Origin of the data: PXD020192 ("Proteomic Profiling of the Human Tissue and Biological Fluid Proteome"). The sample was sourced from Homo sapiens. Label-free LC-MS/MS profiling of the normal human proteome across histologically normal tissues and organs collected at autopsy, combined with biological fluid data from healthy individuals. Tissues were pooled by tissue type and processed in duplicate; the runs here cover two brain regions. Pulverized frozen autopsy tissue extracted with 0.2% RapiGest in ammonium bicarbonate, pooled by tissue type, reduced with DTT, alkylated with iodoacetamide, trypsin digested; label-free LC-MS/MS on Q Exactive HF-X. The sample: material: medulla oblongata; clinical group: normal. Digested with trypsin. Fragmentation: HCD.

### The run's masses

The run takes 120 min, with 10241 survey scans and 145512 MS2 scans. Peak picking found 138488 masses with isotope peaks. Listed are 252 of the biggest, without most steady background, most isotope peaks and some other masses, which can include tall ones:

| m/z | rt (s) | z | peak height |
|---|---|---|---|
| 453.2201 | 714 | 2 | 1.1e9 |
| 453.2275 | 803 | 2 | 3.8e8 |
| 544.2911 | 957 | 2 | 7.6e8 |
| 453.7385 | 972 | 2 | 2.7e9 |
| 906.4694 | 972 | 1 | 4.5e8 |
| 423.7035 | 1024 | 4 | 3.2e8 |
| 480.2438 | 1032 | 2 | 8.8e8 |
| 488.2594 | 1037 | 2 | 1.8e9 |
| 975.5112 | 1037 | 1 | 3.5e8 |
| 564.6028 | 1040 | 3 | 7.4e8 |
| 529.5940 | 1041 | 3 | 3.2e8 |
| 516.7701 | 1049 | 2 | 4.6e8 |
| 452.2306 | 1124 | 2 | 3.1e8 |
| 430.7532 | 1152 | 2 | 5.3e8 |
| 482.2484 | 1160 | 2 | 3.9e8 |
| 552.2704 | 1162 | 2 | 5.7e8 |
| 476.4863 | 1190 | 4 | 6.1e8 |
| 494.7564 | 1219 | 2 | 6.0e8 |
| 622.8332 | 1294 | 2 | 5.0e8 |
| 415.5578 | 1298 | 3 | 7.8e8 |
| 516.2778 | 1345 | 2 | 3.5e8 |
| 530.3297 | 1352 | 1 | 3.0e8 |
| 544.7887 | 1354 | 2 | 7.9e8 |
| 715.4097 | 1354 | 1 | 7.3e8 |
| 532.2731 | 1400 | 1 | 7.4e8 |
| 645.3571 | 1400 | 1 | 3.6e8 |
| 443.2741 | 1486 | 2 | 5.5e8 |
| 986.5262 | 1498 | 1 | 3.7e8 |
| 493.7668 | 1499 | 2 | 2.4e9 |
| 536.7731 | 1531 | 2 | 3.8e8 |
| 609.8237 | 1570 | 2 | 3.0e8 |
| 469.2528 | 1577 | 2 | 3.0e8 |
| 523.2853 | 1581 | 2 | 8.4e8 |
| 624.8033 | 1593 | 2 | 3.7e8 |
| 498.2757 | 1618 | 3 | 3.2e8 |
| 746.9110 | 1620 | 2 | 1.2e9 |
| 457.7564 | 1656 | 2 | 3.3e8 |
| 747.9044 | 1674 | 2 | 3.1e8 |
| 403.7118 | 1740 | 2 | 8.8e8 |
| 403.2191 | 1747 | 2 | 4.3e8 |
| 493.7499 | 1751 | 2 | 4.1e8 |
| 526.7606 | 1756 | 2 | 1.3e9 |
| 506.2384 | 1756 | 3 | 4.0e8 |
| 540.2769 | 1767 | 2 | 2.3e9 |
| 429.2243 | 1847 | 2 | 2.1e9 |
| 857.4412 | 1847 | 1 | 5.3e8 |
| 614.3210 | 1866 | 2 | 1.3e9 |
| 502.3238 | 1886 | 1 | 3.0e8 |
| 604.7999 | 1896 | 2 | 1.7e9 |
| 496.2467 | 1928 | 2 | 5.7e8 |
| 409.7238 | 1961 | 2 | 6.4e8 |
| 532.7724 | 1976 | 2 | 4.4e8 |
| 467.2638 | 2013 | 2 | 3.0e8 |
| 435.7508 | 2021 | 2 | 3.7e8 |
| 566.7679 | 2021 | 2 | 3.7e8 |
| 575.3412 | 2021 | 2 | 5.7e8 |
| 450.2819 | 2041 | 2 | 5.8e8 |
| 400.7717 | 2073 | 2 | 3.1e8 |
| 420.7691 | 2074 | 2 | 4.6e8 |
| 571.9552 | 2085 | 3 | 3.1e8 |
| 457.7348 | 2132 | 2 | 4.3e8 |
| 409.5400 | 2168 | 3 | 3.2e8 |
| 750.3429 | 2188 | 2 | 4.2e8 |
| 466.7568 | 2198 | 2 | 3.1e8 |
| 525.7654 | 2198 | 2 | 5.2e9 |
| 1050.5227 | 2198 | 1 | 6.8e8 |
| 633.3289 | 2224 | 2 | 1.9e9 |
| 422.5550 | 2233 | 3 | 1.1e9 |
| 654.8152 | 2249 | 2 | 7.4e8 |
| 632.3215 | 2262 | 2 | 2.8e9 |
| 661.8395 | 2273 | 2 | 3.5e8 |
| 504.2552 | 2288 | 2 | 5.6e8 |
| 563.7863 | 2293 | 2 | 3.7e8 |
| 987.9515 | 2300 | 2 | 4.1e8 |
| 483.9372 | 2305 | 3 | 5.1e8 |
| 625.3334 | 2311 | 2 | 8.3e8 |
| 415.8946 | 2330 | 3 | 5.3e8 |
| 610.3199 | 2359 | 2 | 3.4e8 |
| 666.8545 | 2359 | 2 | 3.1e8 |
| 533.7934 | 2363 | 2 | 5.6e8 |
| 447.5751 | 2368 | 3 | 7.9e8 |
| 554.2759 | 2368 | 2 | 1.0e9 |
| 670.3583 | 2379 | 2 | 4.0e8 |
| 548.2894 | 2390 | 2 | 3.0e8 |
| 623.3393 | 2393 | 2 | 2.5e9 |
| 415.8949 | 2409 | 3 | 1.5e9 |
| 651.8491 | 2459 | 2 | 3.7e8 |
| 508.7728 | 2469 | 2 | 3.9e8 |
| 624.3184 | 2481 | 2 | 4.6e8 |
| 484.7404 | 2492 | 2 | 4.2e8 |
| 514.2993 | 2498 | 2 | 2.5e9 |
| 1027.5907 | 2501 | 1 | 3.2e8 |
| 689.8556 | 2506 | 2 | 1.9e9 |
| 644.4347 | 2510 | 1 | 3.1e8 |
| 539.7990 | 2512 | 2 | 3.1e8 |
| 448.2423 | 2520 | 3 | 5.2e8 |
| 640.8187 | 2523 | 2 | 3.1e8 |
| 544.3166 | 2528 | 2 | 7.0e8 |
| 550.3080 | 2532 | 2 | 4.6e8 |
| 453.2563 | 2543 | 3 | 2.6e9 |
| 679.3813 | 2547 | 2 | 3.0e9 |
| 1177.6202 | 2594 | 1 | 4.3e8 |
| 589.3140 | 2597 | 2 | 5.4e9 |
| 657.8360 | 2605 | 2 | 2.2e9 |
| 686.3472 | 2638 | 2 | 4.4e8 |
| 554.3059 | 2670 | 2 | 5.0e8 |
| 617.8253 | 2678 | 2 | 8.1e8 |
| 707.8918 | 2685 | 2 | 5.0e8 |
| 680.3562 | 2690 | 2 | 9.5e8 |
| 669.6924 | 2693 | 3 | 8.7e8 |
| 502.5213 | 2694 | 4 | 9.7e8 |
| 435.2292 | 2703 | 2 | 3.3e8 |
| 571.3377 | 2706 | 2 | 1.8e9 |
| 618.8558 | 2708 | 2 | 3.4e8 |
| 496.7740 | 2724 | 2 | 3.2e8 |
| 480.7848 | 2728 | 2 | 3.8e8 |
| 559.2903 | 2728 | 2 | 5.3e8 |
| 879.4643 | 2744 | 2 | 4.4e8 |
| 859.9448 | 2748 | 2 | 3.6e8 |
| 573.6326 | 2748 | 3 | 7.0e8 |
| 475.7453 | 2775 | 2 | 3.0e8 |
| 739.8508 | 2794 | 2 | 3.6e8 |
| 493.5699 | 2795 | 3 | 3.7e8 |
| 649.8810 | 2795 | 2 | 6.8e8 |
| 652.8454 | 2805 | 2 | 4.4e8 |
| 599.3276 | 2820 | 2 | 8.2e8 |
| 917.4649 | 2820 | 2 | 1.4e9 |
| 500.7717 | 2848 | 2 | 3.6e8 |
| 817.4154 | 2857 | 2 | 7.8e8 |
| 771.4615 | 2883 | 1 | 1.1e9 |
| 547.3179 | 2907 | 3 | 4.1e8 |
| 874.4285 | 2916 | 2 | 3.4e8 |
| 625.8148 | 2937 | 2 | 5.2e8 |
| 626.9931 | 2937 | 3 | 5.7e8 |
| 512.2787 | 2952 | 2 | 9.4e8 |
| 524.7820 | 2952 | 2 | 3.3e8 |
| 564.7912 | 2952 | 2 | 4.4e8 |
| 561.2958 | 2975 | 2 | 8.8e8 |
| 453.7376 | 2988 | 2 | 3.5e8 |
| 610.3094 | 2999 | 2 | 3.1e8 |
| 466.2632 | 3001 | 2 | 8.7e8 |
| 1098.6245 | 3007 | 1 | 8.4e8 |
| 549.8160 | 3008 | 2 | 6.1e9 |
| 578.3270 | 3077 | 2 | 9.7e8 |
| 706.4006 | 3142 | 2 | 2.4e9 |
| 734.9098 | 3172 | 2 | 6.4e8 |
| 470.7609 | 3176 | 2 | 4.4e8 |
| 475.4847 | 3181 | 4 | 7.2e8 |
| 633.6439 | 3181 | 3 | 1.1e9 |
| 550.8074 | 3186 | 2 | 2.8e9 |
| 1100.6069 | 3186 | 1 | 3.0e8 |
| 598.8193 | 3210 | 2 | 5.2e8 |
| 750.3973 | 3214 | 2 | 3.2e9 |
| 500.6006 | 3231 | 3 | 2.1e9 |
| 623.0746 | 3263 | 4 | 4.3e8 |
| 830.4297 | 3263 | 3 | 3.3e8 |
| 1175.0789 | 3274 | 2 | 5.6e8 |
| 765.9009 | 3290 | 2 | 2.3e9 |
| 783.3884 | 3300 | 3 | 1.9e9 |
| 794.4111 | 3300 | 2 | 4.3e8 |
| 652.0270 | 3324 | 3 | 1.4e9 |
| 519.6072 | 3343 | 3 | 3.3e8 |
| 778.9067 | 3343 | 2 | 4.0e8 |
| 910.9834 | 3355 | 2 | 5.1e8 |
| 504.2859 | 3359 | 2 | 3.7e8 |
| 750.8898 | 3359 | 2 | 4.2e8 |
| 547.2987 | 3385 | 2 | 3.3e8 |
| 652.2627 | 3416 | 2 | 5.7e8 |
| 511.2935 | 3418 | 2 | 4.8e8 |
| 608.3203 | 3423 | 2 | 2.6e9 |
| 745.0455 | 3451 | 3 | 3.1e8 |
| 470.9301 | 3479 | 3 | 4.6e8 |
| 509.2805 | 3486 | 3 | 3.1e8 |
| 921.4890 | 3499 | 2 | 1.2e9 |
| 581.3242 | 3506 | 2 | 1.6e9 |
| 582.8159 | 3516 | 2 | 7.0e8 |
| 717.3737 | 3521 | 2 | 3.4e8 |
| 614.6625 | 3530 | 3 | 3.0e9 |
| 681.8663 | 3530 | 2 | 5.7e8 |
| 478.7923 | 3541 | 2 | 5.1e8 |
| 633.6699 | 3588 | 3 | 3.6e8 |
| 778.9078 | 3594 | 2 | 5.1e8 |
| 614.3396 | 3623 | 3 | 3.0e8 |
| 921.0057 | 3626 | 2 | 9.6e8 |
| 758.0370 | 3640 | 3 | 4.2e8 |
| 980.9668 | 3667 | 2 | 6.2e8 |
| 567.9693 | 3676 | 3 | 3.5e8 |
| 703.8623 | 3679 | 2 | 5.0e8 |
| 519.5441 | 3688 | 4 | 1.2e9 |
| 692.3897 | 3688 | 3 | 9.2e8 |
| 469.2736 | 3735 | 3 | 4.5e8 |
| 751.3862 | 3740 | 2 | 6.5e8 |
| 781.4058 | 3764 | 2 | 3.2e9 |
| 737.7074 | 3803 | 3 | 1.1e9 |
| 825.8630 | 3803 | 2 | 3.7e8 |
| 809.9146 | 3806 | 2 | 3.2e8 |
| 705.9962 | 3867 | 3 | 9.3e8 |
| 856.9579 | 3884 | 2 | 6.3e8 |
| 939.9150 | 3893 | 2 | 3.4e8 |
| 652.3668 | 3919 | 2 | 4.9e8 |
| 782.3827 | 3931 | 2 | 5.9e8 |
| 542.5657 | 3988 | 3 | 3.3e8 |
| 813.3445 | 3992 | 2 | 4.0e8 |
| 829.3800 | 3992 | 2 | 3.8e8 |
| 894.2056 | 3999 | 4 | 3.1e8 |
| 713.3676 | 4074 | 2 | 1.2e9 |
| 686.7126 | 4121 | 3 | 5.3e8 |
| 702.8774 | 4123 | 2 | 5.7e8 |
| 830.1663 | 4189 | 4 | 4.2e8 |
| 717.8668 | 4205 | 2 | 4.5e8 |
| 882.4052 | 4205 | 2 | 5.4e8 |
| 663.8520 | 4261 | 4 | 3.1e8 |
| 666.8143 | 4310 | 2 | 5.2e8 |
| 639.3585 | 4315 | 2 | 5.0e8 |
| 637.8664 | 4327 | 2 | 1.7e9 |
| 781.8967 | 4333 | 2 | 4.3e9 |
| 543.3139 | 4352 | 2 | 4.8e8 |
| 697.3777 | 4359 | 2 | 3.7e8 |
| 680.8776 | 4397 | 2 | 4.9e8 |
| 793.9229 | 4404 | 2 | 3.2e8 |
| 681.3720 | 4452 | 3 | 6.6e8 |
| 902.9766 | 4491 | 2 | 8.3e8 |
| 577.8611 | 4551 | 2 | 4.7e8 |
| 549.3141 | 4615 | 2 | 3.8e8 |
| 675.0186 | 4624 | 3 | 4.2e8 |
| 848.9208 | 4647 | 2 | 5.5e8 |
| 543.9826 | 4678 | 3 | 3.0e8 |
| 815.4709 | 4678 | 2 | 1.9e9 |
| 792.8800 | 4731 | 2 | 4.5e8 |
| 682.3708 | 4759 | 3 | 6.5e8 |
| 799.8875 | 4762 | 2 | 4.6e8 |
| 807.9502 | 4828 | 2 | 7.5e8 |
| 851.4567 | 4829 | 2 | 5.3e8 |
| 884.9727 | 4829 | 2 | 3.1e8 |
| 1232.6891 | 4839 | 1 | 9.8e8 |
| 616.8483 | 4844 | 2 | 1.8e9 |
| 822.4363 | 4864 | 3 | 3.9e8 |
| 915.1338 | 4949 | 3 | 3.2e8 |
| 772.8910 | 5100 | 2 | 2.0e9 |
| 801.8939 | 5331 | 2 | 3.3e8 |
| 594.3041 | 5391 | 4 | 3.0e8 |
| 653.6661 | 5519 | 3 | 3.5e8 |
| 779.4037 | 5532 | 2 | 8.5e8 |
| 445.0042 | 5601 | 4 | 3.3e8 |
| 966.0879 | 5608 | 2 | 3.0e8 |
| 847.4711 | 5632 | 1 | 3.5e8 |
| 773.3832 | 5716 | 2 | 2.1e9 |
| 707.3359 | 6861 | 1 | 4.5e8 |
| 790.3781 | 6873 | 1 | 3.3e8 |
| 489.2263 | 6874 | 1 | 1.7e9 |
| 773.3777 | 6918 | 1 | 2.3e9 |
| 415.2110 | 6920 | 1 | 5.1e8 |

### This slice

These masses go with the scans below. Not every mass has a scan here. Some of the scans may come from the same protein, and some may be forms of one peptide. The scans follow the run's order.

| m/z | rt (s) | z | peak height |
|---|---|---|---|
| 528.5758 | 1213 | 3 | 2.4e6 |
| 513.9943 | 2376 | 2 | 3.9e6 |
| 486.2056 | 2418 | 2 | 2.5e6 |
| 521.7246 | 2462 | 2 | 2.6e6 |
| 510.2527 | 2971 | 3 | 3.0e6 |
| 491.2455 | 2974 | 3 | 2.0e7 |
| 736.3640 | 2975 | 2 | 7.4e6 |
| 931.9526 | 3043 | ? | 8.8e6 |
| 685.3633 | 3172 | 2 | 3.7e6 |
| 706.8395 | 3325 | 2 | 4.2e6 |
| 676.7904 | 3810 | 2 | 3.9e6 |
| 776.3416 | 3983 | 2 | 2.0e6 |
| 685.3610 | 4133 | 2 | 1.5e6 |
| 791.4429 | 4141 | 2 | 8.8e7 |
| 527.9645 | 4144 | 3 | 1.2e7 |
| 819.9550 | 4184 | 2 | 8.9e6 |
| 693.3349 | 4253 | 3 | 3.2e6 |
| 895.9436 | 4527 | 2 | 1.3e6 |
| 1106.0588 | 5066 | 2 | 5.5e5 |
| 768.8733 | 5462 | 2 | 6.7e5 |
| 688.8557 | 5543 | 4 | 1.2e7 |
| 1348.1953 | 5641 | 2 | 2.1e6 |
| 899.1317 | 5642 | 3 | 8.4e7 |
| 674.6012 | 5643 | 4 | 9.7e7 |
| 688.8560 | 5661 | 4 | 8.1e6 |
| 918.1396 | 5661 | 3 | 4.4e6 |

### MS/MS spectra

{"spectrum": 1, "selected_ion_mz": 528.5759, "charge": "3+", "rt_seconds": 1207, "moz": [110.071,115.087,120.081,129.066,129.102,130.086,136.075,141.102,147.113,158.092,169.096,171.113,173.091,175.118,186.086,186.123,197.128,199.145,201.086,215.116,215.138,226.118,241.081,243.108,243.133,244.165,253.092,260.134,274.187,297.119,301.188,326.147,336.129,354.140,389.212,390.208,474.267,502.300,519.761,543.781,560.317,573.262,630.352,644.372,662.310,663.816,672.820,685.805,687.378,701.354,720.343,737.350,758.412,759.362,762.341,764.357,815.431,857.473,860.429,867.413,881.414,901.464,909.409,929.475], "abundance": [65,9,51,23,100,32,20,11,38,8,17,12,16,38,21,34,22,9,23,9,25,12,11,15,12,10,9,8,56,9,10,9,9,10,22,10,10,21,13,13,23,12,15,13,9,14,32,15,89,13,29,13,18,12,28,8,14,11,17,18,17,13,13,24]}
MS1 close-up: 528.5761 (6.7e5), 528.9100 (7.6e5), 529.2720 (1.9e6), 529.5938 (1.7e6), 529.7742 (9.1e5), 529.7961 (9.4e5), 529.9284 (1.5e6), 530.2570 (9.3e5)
Suggested sequence: NVHDNHFC[+57.0215]AVNTR 0.99
Protein: Coronin-2B (CORO2B, Q9UQ03)
Peak identities: y1 (175.12); y3 (390.21); y5 (560.32); y6 (720.34); y7 (867.41); y11(2+) (685.81); y1-17 (158.09); a2 (186.12); immonium H (110.07); immonium F (120.08)
Looks chimeric with: GAGGQGQLDVR (2+), giving b2 (129.07); b3 (186.09); b4 (243.11); y2 (274.19); y3 (389.21); y4 (502.30); y5 (630.35); y6 (687.38); y7 (815.43); y9 (929.48)

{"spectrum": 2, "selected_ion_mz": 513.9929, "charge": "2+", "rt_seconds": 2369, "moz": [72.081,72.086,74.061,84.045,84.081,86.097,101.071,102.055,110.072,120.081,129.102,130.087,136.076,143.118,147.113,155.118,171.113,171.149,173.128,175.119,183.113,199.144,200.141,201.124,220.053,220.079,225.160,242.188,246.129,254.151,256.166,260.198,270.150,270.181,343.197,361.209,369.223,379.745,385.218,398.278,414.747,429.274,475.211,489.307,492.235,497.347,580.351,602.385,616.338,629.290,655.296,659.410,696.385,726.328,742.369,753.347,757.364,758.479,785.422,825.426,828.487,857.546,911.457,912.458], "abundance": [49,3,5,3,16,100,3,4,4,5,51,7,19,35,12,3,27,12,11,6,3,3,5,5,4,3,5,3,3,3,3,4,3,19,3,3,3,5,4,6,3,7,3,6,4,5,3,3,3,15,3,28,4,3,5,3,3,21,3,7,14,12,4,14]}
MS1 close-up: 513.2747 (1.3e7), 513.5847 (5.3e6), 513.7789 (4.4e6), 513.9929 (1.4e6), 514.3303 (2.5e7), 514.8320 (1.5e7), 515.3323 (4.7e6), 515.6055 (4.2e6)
Suggested sequence: no reliable match
A peptide near this m/z would explain some peaks: GIVVGIKVDK (2+), giving y1 (147.11); b2 (171.11); b3 (270.18); y3 (361.21); y4 (489.31); y5 (602.39); y6 (659.41); y7 (758.48); y8 (857.55)

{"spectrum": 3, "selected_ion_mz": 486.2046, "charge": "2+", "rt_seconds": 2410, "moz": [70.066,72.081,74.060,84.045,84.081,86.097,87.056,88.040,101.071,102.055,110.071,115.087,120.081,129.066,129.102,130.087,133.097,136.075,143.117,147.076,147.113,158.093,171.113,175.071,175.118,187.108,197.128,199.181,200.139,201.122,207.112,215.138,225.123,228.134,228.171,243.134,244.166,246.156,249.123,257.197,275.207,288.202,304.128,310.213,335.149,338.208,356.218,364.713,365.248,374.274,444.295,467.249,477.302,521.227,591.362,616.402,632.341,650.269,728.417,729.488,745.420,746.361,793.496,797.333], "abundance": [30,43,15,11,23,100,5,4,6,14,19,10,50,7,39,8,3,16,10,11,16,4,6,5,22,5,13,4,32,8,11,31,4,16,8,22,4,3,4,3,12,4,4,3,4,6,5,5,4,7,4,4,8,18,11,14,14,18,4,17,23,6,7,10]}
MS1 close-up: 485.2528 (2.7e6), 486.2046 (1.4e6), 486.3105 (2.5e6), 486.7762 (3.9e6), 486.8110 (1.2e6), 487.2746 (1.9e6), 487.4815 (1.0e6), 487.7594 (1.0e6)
Suggested sequence: SSFEWC[+57.0215]R 0.85 or anything else 0.15
Protein: F-box only protein 2 (FBXO2, Q9UK22)
Peak identities: y1 (175.12); y2 (335.15); y3 (521.23); y4 (650.27); y5 (797.33); b2 (175.07); y1-17 (158.09); b3-18 (304.13); a2 (147.08); immonium E-18 (84.05); immonium E (102.06); immonium F (120.08)

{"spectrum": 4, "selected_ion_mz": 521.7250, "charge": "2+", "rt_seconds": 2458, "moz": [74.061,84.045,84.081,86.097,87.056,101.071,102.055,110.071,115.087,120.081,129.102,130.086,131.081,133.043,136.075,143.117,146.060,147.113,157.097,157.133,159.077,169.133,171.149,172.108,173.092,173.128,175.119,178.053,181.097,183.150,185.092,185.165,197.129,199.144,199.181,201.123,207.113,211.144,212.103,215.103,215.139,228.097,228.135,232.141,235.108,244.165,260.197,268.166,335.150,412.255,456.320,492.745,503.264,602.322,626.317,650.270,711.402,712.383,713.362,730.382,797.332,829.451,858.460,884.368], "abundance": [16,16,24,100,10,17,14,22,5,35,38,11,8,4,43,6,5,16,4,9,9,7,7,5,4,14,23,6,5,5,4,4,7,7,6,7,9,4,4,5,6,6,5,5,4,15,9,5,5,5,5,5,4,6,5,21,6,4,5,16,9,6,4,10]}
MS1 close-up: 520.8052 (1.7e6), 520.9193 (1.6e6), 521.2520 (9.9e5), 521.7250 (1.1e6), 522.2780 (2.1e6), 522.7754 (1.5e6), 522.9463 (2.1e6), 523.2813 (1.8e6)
Relative to scan 3, the neutral mass is about 71.04 Da heavier. Recurring here: scan 3's y1, y2, y4 and y5.
Suggested sequence: ASSFEWC[+57.0215]R 0.80 or anything else 0.20
Protein: F-box only protein 2 (FBXO2, Q9UK22), if the peptide is right
Peak identities: y1 (175.12); y2 (335.15); y4 (650.27); y5 (797.33); y6 (884.37); b2 (159.08); b3-18 (228.10); a2 (131.08); immonium E-18 (84.05); immonium E (102.06); immonium F (120.08); immonium C(cam) (133.04)

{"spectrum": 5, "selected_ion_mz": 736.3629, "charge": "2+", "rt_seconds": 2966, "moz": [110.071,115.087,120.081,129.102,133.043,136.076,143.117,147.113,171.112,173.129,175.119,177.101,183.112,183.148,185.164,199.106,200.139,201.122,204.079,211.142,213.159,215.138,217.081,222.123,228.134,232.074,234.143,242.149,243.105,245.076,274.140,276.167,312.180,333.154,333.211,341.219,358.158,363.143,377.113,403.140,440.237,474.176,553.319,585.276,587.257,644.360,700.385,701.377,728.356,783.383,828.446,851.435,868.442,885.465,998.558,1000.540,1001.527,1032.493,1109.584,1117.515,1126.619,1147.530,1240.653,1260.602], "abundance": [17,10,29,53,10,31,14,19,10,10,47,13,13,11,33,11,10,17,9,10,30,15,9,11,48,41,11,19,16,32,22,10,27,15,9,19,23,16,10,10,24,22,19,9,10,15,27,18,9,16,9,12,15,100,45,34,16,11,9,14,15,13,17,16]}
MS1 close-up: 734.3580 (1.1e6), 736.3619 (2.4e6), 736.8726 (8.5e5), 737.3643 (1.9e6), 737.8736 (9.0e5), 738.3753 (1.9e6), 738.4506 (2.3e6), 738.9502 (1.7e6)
Suggested sequence: AC[+57.0215]NQLGQFLQHR 0.99
Protein: AP-2 complex subunit alpha-1 (AP2A1, O95782) (or a close relative)
Peak identities: y1 (175.12); y2 (312.18); y3 (440.24); y4 (553.32); y5 (700.39); y6 (828.45); y7 (885.47); y8 (998.56); y9 (1126.62); y10 (1240.65); b2 (232.07); b4 (474.18); b5 (587.26); b9 (1032.49); y7-17 (868.44); y9-17 (1109.58); a2 (204.08); GQF internal (333.15); C[+57.0215]NQ internal (403.14); immonium H (110.07); immonium F (120.08); immonium C(cam) (133.04)

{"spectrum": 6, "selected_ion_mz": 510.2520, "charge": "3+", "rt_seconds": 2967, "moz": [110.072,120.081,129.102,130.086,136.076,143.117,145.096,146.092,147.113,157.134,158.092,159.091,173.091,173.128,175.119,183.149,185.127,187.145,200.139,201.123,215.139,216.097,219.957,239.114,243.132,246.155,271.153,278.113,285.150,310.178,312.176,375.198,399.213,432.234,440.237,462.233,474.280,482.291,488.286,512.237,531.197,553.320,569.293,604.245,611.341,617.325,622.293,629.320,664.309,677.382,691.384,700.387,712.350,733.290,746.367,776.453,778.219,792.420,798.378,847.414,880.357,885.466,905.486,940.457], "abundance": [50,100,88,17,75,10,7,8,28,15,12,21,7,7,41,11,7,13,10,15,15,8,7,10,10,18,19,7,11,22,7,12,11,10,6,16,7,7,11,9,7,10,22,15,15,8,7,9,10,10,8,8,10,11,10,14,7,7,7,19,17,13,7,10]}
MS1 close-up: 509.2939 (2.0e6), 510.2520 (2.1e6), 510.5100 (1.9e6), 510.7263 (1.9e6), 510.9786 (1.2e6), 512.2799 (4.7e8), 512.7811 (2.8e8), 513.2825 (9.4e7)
Against scan 5, this peptide measures about 57.02 Da heavier. Recurring here: scan 5's y1, y2, y3, y4, y5 and y7. Moved by the same mass: scan 5's b4 to 531.20.
Suggested sequence: [+57.0215]-AC[+57.0215]NQLGQFLQHR 0.75 or anything else 0.25
Protein: AP-2 complex subunit alpha-1 (AP2A1, O95782) (or a close relative), if the peptide is right
Peak identities: y1 (175.12); y2 (312.18); y3 (440.24); y4 (553.32); y5 (700.39); y7 (885.47); b4 (531.20); y1-17 (158.09); immonium H (110.07); immonium F (120.08)

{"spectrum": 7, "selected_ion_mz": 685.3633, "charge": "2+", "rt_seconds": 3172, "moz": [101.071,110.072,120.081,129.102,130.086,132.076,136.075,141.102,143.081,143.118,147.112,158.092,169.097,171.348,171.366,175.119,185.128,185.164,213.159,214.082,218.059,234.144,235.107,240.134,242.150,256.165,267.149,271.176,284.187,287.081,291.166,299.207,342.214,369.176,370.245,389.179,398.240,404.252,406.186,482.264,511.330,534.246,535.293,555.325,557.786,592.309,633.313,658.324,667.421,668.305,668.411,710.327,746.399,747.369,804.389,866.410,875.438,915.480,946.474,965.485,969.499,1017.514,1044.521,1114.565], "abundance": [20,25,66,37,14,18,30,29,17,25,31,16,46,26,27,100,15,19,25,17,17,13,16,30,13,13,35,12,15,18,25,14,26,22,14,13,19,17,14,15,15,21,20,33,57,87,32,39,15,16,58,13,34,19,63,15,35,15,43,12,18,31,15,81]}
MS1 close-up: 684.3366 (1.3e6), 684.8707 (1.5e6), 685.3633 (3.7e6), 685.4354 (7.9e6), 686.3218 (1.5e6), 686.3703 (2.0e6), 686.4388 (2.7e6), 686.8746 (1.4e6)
Suggested sequence: AALPAAELVQAC[+57.0215]R 0.99
Protein: F-box only protein 2 (FBXO2, Q9UK22)
Peak identities: y1 (175.12); y3 (406.19); y4 (534.25); y5 (633.31); y6 (746.40); y7 (875.44); y8 (946.47); y9 (1017.51); y10 (1114.57); y10(2+) (557.79); b2 (143.08); b3 (256.17); y1-17 (158.09); PAA internal (240.13); PAAE internal (369.18); immonium Q (101.07)

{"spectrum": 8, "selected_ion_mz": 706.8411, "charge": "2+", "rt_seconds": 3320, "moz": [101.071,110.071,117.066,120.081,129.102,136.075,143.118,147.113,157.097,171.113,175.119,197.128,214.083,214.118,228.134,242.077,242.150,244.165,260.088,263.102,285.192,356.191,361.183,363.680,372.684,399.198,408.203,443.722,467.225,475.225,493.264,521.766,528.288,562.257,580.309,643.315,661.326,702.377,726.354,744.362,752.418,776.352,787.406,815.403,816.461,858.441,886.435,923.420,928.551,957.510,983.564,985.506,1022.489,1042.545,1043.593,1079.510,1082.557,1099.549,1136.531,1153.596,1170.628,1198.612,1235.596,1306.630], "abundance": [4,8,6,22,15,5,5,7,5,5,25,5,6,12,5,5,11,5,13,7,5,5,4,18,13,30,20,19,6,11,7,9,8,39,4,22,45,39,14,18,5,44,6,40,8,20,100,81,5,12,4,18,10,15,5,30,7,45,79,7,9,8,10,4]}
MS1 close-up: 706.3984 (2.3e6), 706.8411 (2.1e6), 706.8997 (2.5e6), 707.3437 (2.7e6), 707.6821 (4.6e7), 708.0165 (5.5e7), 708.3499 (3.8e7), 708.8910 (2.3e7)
Suggested sequence: [+57.0215]-SDAGC[+57.0215]LYELTVK 0.30 or anything else 0.70
Protein: F-box only protein 2 (FBXO2, Q9UK22), if the peptide is right
Peak identities: y1 (147.11); y6 (752.42); y9 (1082.56); y10 (1153.60); b2 (260.09); y1-18 (129.10); b2-18 (242.08); a1 (117.07); immonium Y (136.08)

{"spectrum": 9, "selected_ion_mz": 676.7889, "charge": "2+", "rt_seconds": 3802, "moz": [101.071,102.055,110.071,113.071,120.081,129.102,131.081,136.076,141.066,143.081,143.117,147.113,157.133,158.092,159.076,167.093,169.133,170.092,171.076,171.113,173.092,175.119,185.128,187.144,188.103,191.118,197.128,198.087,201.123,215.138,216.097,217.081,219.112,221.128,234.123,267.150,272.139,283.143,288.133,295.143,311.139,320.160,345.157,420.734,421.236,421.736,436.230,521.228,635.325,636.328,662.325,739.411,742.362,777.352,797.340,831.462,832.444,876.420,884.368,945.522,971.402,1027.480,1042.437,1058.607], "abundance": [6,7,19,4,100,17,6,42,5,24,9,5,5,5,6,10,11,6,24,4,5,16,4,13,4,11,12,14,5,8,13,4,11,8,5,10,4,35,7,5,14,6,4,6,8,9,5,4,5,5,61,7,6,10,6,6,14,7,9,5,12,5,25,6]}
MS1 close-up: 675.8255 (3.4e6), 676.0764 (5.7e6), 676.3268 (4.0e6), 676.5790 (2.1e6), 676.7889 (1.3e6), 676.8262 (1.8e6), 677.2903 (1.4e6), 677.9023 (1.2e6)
Against scan 3, the neutral mass is about 381.17 Da heavier. Recurring here: scan 3's y1, y3 and y5.
Suggested sequence: YFASSFEWC[+57.0215]R 0.99
Protein: F-box only protein 2 (FBXO2, Q9UK22)
Peak identities: y1 (175.12); y3 (521.23); y5 (797.34); y6 (884.37); y7 (971.40); y8 (1042.44); b2 (311.14); y1-17 (158.09); a2 (283.14); immonium E (102.06); immonium F (120.08); immonium Y (136.08)

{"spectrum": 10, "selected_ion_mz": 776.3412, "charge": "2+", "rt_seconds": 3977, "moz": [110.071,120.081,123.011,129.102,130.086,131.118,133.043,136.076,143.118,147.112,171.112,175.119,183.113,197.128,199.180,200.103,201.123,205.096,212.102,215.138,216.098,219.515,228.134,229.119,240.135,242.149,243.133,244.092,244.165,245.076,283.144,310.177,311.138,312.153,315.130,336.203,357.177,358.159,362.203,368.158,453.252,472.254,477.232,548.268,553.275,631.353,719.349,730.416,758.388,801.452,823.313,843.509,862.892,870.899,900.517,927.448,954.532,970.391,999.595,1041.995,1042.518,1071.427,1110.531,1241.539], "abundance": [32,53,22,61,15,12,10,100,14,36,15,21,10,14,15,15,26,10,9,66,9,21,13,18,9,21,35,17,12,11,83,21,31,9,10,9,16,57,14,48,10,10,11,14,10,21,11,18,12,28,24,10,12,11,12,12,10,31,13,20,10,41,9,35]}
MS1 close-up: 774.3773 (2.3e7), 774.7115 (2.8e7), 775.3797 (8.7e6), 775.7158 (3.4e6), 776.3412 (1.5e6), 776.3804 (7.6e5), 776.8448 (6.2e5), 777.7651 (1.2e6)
Suggested sequence: YFGLTFC[+57.0215]DADSQK 0.99
Protein: Band 4.1-like protein 1 (EPB41L1, Q9H4G0)
Peak identities: y1 (147.11); y3 (362.20); y4 (477.23); y5 (548.27); y7 (823.31); y8 (970.39); y9 (1071.43); y11 (1241.54); b2 (311.14); b3 (368.16); y1-18 (129.10); y1-17 (130.09); a2 (283.14); immonium F (120.08); immonium C(cam) (133.04); immonium Y (136.08)

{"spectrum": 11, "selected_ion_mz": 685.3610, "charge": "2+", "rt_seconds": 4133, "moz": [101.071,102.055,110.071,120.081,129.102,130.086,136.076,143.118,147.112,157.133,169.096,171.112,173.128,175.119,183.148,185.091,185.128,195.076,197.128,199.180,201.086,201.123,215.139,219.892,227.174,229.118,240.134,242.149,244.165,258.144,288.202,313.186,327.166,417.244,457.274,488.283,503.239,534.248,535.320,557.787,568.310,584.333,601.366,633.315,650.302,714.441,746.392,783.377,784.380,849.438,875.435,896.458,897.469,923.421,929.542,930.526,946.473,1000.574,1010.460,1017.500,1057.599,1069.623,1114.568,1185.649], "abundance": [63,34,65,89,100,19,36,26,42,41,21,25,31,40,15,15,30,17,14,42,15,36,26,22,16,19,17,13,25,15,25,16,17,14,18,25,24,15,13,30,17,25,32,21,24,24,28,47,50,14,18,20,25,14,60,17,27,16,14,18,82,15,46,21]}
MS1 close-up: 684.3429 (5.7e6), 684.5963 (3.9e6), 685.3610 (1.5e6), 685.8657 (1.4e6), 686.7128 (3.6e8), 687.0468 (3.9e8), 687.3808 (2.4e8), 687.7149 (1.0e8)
Same precursor as scan 7, but 16 min later. Shared peaks include that scan's y4, y5, y6, y7, y8, y9, y10 and y10(2+).
Suggested sequence: AALPAAELVQAC[+57.0215]R 0.90
Protein: F-box only protein 2 (FBXO2, Q9UK22)
Peak identities: y1 (175.12); y4 (534.25); y5 (633.32); y6 (746.39); y7 (875.44); y8 (946.47); y9 (1017.50); y10 (1114.57); y10(2+) (557.79); immonium Q (101.07); immonium E (102.06)

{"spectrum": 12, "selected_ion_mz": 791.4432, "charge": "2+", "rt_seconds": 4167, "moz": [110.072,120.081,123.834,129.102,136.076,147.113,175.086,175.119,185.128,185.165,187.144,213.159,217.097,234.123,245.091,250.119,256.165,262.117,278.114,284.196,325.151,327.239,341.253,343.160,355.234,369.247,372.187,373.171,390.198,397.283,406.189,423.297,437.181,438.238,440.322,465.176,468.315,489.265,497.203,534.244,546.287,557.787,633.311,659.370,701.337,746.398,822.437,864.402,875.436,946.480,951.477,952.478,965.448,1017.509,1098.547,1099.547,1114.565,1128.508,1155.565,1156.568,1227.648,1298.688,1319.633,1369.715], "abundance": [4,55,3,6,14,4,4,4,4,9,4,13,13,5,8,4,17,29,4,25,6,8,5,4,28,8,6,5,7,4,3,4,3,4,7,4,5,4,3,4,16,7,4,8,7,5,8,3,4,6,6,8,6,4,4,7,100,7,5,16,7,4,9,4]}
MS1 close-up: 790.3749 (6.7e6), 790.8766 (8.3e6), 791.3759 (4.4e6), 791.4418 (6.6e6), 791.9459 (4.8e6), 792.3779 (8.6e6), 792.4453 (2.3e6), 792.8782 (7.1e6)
Compared with scan 7, this peptide measures about 212.16 Da heavier. The peaks in common include that scan's y4, y5, y6, y7, y8, y9, y10 and y10(2+). Moved by the same mass: scan 7's b2 to 355.23 (b4 here), b3 to 468.32 (b5 here).
Suggested sequence: VLAALPAAELVQAC[+57.0215]R 0.99
Protein: F-box only protein 2 (FBXO2, Q9UK22)
Peak identities: y1 (175.12); y3 (406.19); y4 (534.24); y5 (633.31); y6 (746.40); y7 (875.44); y8 (946.48); y9 (1017.51); y10 (1114.57); y10(2+) (557.79); y11 (1227.65); y12 (1298.69); y13 (1369.72); b2 (213.16); b3 (284.20); b4 (355.23); b5 (468.32); a2 (185.17); a4 (327.24); a5 (440.32); LAA internal (256.17); LAAL internal (369.25)

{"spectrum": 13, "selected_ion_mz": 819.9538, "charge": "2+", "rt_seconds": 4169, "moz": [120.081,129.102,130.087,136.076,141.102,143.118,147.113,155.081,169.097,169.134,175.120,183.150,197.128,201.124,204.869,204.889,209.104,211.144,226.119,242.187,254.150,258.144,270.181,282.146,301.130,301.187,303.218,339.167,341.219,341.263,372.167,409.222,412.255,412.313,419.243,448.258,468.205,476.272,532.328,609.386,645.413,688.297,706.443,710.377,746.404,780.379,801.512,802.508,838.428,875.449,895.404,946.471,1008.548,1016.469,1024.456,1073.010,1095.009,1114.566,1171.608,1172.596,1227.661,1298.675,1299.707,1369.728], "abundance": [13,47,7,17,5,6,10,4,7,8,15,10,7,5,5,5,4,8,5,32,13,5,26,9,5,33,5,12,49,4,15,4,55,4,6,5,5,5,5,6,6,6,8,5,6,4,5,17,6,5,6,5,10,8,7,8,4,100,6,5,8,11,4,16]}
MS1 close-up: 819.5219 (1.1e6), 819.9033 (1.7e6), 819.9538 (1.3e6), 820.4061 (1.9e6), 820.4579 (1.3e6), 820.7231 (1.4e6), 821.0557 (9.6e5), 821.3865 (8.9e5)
Relative to scan 12, this peptide measures about 57.02 Da heavier. Shared peaks include scan 12's y1, y6, y7, y8, y10, y11, y12 and y13. Moved by the same mass: that scan's b2 to 270.18, b3 to 341.22, b4 to 412.26.
Suggested sequence: [+57.0215]-VLAALPAAELVQAC[+57.0215]R 0.70 or anything else 0.30
Protein: F-box only protein 2 (FBXO2, Q9UK22), if the peptide is right
Peak identities: y1 (175.12); y6 (746.40); y7 (875.45); y8 (946.47); y10 (1114.57); y11 (1227.66); y12 (1298.68); y13 (1369.73); b2 (270.18); b3 (341.22); b4 (412.26); a1 (129.10); a2 (242.19); PA-28 internal (141.10); PA internal (169.10); LP-28 internal (183.15); LP internal (211.14)

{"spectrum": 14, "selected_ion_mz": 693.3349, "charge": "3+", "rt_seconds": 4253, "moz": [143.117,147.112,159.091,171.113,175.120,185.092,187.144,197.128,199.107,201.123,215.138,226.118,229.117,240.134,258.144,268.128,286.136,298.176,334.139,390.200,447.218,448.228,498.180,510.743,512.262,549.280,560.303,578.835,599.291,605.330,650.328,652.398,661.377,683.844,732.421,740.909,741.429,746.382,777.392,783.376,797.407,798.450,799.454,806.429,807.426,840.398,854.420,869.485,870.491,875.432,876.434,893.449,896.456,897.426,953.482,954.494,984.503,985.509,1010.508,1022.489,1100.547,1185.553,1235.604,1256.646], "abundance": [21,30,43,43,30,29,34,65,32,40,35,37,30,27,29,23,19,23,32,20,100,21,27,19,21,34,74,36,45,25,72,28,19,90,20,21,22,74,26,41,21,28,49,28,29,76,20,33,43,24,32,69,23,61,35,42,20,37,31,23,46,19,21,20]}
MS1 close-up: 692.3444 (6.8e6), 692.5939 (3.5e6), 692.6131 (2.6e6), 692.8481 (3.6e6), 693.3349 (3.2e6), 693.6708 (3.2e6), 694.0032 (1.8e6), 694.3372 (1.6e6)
Suggested sequence: GFGHLSPTGTTEFWLGNEK 0.99
Protein: Fibrinogen gamma chain (FGG, P02679)
Peak identities: y1 (147.11); y3 (390.20); y4 (447.22); y5 (560.30); y6 (746.38); y7 (893.45); y8 (1022.49); b5 (512.26); b6 (599.29); b9 (854.42); b12 (1185.55); y2-18 (258.14); y7-18 (875.43); y7-17 (876.43); LSP internal (298.18); immonium W (159.09)

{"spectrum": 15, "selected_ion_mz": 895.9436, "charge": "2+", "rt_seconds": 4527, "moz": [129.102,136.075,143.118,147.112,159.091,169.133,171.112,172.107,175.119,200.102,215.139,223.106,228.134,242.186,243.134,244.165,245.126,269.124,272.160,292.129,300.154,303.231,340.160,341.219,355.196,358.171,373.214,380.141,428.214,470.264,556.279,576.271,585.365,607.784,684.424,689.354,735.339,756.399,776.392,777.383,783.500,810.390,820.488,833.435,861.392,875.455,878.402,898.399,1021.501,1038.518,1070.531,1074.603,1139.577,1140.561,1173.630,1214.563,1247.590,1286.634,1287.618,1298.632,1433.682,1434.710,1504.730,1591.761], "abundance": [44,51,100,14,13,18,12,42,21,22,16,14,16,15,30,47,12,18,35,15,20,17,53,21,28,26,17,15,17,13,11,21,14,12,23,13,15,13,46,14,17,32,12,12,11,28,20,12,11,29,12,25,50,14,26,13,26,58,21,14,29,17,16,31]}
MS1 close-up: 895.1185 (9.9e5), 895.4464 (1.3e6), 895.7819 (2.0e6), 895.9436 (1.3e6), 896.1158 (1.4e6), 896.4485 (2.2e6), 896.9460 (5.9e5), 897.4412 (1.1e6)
Suggested sequence: [+57.0215]-AASAFFTYVSLSQEGR 0.60 or anything else 0.40
Protein: Cytosolic acyl coenzyme A thioester hydrolase (ACOT7, O00154), if the peptide is right
Peak identities: y1 (175.12); y5 (576.27); y6 (689.35); y7 (776.39); y8 (875.46); y9 (1038.52); y10 (1139.58); y11 (1286.63); y12 (1433.68); y13 (1504.73); y14 (1591.76); b2 (200.10); b4 (358.17); y9-17 (1021.50); b3-18 (269.12); b4-18 (340.16); b7-18 (735.34); b8-18 (898.40); a2 (172.11); immonium Y (136.08)

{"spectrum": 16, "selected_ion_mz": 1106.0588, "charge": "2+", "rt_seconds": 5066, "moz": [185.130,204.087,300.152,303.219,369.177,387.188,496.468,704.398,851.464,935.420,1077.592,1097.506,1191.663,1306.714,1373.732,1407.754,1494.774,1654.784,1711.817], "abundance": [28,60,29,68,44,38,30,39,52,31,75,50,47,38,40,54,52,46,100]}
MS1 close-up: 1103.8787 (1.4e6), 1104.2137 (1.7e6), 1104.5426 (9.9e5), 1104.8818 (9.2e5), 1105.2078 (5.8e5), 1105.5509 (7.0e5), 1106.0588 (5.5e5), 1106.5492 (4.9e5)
Suggested sequence: IADSIGC[+57.0215]STN[+0.9840]NILFLTDVTR 0.90 or IADSIGC[+57.0215]STNN[+0.9840]ILFLTDVTR 0.05
Positional isomers that this scan does not fully resolve.
Protein: Enolase-phosphatase E1 (ENOPH1, Q9UHY7)
Peak identities (first sequence): y6 (704.40); y7 (851.46); y10 (1191.66); y11 (1306.71); y12 (1407.75); y13 (1494.77); y14 (1654.78); y15 (1711.82); b2 (185.13); b3 (300.15); b4 (387.19); b4-18 (369.18)

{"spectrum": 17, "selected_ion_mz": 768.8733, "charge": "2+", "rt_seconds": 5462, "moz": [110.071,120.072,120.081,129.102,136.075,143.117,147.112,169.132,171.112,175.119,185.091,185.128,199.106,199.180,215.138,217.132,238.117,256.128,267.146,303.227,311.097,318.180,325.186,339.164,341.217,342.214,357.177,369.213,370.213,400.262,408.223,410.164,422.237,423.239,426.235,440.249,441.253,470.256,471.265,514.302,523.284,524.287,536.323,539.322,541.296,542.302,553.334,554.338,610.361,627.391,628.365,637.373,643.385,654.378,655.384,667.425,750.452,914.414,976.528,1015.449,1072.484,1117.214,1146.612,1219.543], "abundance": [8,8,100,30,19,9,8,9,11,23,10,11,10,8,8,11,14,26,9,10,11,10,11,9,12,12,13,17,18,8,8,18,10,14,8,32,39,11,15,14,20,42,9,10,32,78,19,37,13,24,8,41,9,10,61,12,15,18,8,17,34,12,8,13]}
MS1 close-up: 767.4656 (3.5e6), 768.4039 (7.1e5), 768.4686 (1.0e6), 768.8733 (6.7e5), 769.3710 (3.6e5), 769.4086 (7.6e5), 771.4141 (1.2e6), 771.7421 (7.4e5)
Suggested sequence: LGFFGTGEC[+57.0215]FVFR 0.99
Protein: TBC1 domain family member 24 (TBC1D24, Q9ULP9)
Peak identities: y1 (175.12); y7 (914.41); y9 (1072.48); y10 (1219.54); b2 (171.11); b3 (318.18); a2 (143.12); immonium F (120.08)

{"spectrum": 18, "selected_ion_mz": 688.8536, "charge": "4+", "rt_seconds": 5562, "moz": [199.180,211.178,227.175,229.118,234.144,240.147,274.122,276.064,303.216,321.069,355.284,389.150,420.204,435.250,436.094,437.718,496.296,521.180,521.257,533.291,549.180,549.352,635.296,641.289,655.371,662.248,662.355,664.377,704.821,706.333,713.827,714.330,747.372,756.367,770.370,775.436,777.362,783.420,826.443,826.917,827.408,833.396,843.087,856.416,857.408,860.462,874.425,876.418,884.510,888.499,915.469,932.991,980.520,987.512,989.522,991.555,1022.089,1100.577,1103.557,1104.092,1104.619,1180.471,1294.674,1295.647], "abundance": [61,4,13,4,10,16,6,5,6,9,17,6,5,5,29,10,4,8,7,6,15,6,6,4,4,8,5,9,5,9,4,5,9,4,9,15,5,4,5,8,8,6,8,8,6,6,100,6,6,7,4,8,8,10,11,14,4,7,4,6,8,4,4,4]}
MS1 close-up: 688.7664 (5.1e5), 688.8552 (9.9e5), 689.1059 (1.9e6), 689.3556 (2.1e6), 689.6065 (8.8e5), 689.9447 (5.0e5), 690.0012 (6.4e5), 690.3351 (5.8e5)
Suggested sequence: LIC[+57.0215]C[+57.0215]DILDVLDKH[+57.0215]LIPAANTGESK 0.80 or anything else 0.20
Protein: 14-3-3 protein epsilon (YWHAE, P62258), if the peptide is right
Peak identities: y2 (234.14); y4 (420.20); y5 (521.26); y6 (635.30); y7 (706.33); y8 (777.36); y9 (874.43); y9(2+) (437.72); y10 (987.51); y11 (1100.58); y12 (1294.67); y17(2+) (932.99); y18(2+) (989.52); b2 (227.18); b13(2+) (826.92); y9-18 (856.42); y9-17 (857.41); y18-18(2+) (980.52); a2 (199.18); DI internal (229.12); IC[+57.0215] internal (274.12); C[+57.0215]D internal (276.06); C[+57.0215]C[+57.0215] internal (321.07); C[+57.0215]DI internal (389.15); C[+57.0215]C[+57.0215]D internal (436.09); IC[+57.0215]C[+57.0215]D internal (549.18); KH[+57.0215]LI internal (549.35)

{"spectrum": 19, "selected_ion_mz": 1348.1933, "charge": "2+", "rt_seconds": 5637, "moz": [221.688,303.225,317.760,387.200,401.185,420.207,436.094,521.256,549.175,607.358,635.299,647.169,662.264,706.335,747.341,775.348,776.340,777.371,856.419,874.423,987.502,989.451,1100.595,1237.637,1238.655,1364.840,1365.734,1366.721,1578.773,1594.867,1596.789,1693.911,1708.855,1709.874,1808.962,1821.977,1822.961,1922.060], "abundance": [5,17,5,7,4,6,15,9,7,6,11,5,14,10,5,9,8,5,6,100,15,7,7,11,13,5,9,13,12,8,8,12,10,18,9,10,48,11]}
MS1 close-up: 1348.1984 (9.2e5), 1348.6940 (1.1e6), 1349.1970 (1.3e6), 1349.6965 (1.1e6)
Suggested sequence: LIC[+57.0215]C[+57.0215]DILDVLDKHLIPAANTGESK 0.99
Protein: 14-3-3 protein epsilon (YWHAE, P62258)
Peak identities: y4 (420.21); y5 (521.26); y6 (635.30); y7 (706.34); y8 (777.37); y9 (874.42); y10 (987.50); y11 (1100.60); y12 (1237.64); y13 (1365.73); b3 (387.20); b5 (662.26); b6 (775.35); b14 (1708.86); b15 (1821.98); y9-18 (856.42); b13-17 (1578.77); C[+57.0215]C[+57.0215]D internal (436.09); IC[+57.0215]C[+57.0215]D internal (549.18)

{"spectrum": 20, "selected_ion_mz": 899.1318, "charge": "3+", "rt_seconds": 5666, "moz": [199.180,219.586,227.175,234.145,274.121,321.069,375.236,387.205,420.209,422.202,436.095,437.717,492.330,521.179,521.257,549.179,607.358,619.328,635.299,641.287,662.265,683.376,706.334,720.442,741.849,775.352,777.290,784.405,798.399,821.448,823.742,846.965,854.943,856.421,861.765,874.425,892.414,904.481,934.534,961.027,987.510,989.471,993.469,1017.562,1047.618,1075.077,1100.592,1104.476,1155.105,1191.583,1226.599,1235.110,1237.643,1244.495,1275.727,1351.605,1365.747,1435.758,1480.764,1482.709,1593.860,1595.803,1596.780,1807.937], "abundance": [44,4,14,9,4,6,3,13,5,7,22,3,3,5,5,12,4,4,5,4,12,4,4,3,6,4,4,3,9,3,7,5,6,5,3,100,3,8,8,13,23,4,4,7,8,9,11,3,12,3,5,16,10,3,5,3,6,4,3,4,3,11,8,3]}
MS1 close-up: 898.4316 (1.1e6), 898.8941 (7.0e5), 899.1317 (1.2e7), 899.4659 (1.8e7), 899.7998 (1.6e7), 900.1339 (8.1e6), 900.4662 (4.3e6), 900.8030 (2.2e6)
Same neutral mass as scan 19, at another charge and at about the same time. The peaks in common include that scan's y5, y6, y7, y9, y10, y11, y12 and y13.
Suggested sequence: LIC[+57.0215]C[+57.0215]DILDVLDKHLIPAANTGESK 0.99
Protein: 14-3-3 protein epsilon (YWHAE, P62258)
Peak identities: y2 (234.15); y4 (420.21); y5 (521.26); y6 (635.30); y7 (706.33); y9 (874.43); y9(2+) (437.72); y10 (987.51); y11 (1100.59); y12 (1237.64); y12(2+) (619.33); y13 (1365.75); y13(2+) (683.38); y14 (1480.76); y15 (1593.86); y16(2+) (846.97); y17 (1807.94); y17(2+) (904.48); y18(2+) (961.03); y19(2+) (1017.56); y20(2+) (1075.08); y21(2+) (1155.11); y22(2+) (1235.11); y22(3+) (823.74); b2 (227.18); b3 (387.21); b5 (662.27); b6 (775.35); b13 (1595.80); b13(2+) (798.40); b14(2+) (854.94); y9-18 (856.42); y22-17(2+) (1226.60); a2 (199.18); IC[+57.0215] internal (274.12); C[+57.0215]C[+57.0215] internal (321.07); C[+57.0215]C[+57.0215]D internal (436.10); KHLI internal (492.33); IC[+57.0215]C[+57.0215]D internal (549.18)

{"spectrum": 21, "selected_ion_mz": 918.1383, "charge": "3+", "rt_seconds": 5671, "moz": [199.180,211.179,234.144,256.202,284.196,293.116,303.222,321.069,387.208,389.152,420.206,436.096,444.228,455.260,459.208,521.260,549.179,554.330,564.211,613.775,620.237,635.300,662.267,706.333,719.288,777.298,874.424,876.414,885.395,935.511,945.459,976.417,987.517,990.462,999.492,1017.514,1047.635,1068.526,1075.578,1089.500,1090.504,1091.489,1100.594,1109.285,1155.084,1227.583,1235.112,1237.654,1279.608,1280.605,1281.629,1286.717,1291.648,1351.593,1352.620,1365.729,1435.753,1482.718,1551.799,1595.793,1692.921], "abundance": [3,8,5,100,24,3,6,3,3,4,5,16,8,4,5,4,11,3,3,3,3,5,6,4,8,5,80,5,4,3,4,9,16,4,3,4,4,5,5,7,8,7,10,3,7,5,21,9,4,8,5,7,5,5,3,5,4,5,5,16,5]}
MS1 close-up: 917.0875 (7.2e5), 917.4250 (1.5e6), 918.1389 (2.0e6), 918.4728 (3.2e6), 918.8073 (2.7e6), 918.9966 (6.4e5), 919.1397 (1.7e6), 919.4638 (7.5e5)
Against scan 20, this peptide measures about 57.02 Da heavier. Shared peaks include scan 20's y7, y9, y10, y11, y12, y13, y21(2+) and y22(2+). Moved by the same mass: scan 20's b2 to 284.20, b3 to 444.23, b5 to 719.29.
Suggested sequence: [+57.0215]-LIC[+57.0215]C[+57.0215]DILDVLDKHLIPAANTGESK 0.85 or anything else 0.15
Protein: 14-3-3 protein epsilon (YWHAE, P62258)
Peak identities: y2 (234.14); y4 (420.21); y5 (521.26); y6 (635.30); y7 (706.33); y9 (874.42); y10 (987.52); y11 (1100.59); y12 (1237.65); y13 (1365.73); y16 (1692.92); y21(2+) (1155.08); y22(2+) (1235.11); y23(2+) (1291.65); b2 (284.20); b3 (444.23); b5 (719.29); b7 (945.46); a2 (256.20); C[+57.0215]C[+57.0215] internal (321.07); C[+57.0215]C[+57.0215]D internal (436.10); IC[+57.0215]C[+57.0215]D internal (549.18)

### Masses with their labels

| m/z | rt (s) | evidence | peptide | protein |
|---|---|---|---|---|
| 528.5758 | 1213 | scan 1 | NVHDNHFC[+57.0215]AVNTR | CORO2B |
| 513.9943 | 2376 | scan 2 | unassigned | - |
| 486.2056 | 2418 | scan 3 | SSFEWC[+57.0215]R | FBXO2 |
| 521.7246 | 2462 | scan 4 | ASSFEWC[+57.0215]R (uncertain) | FBXO2, if the peptide is right |
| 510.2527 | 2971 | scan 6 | [+57.0215]-AC[+57.0215]NQLGQFLQHR (uncertain) | AP2A1 (or a close relative), if the peptide is right |
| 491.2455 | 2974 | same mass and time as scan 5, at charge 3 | AC[+57.0215]NQLGQFLQHR | AP2A1 (or a close relative) |
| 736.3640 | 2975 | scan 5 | AC[+57.0215]NQLGQFLQHR | AP2A1 (or a close relative) |
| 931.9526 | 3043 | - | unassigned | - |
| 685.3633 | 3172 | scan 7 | AALPAAELVQAC[+57.0215]R | FBXO2 |
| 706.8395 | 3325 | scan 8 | [+57.0215]-SDAGC[+57.0215]LYELTVK (only a guess) | FBXO2, if the peptide is right |
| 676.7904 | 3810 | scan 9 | YFASSFEWC[+57.0215]R | FBXO2 |
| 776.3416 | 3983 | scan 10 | YFGLTFC[+57.0215]DADSQK | EPB41L1 |
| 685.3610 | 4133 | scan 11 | AALPAAELVQAC[+57.0215]R | FBXO2 |
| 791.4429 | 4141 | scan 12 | VLAALPAAELVQAC[+57.0215]R | FBXO2 |
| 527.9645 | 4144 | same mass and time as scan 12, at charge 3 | VLAALPAAELVQAC[+57.0215]R | FBXO2 |
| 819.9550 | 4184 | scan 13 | [+57.0215]-VLAALPAAELVQAC[+57.0215]R (uncertain) | FBXO2, if the peptide is right |
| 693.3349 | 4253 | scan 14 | GFGHLSPTGTTEFWLGNEK | FGG |
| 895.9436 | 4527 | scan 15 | [+57.0215]-AASAFFTYVSLSQEGR (uncertain) | ACOT7, if the peptide is right |
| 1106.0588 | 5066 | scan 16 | IADSIGC[+57.0215]STN[+0.9840]NILFLTDVTR (site uncertain) | ENOPH1 |
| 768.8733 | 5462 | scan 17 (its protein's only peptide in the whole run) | LGFFGTGEC[+57.0215]FVFR | TBC1D24 (rests on one peptide) |
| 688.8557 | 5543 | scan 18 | LIC[+57.0215]C[+57.0215]DILDVLDKH[+57.0215]LIPAANTGESK (uncertain) | YWHAE, if the peptide is right |
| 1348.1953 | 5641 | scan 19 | LIC[+57.0215]C[+57.0215]DILDVLDKHLIPAANTGESK | YWHAE |
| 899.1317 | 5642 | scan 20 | LIC[+57.0215]C[+57.0215]DILDVLDKHLIPAANTGESK | YWHAE |
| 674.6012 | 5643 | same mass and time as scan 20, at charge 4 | LIC[+57.0215]C[+57.0215]DILDVLDKHLIPAANTGESK | YWHAE |
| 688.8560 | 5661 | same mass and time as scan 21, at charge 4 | [+57.0215]-LIC[+57.0215]C[+57.0215]DILDVLDKHLIPAANTGESK | YWHAE |
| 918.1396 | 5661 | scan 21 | [+57.0215]-LIC[+57.0215]C[+57.0215]DILDVLDKHLIPAANTGESK | YWHAE |

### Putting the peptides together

- Scans 3, 7, 9, 11 and 12: 4 peptides of F-box only protein 2 (FBXO2, Q9UK22). These scans cover residues 58-72 and 168-177 of its 296 residues. Scans 4, 8 and 13 may belong here too.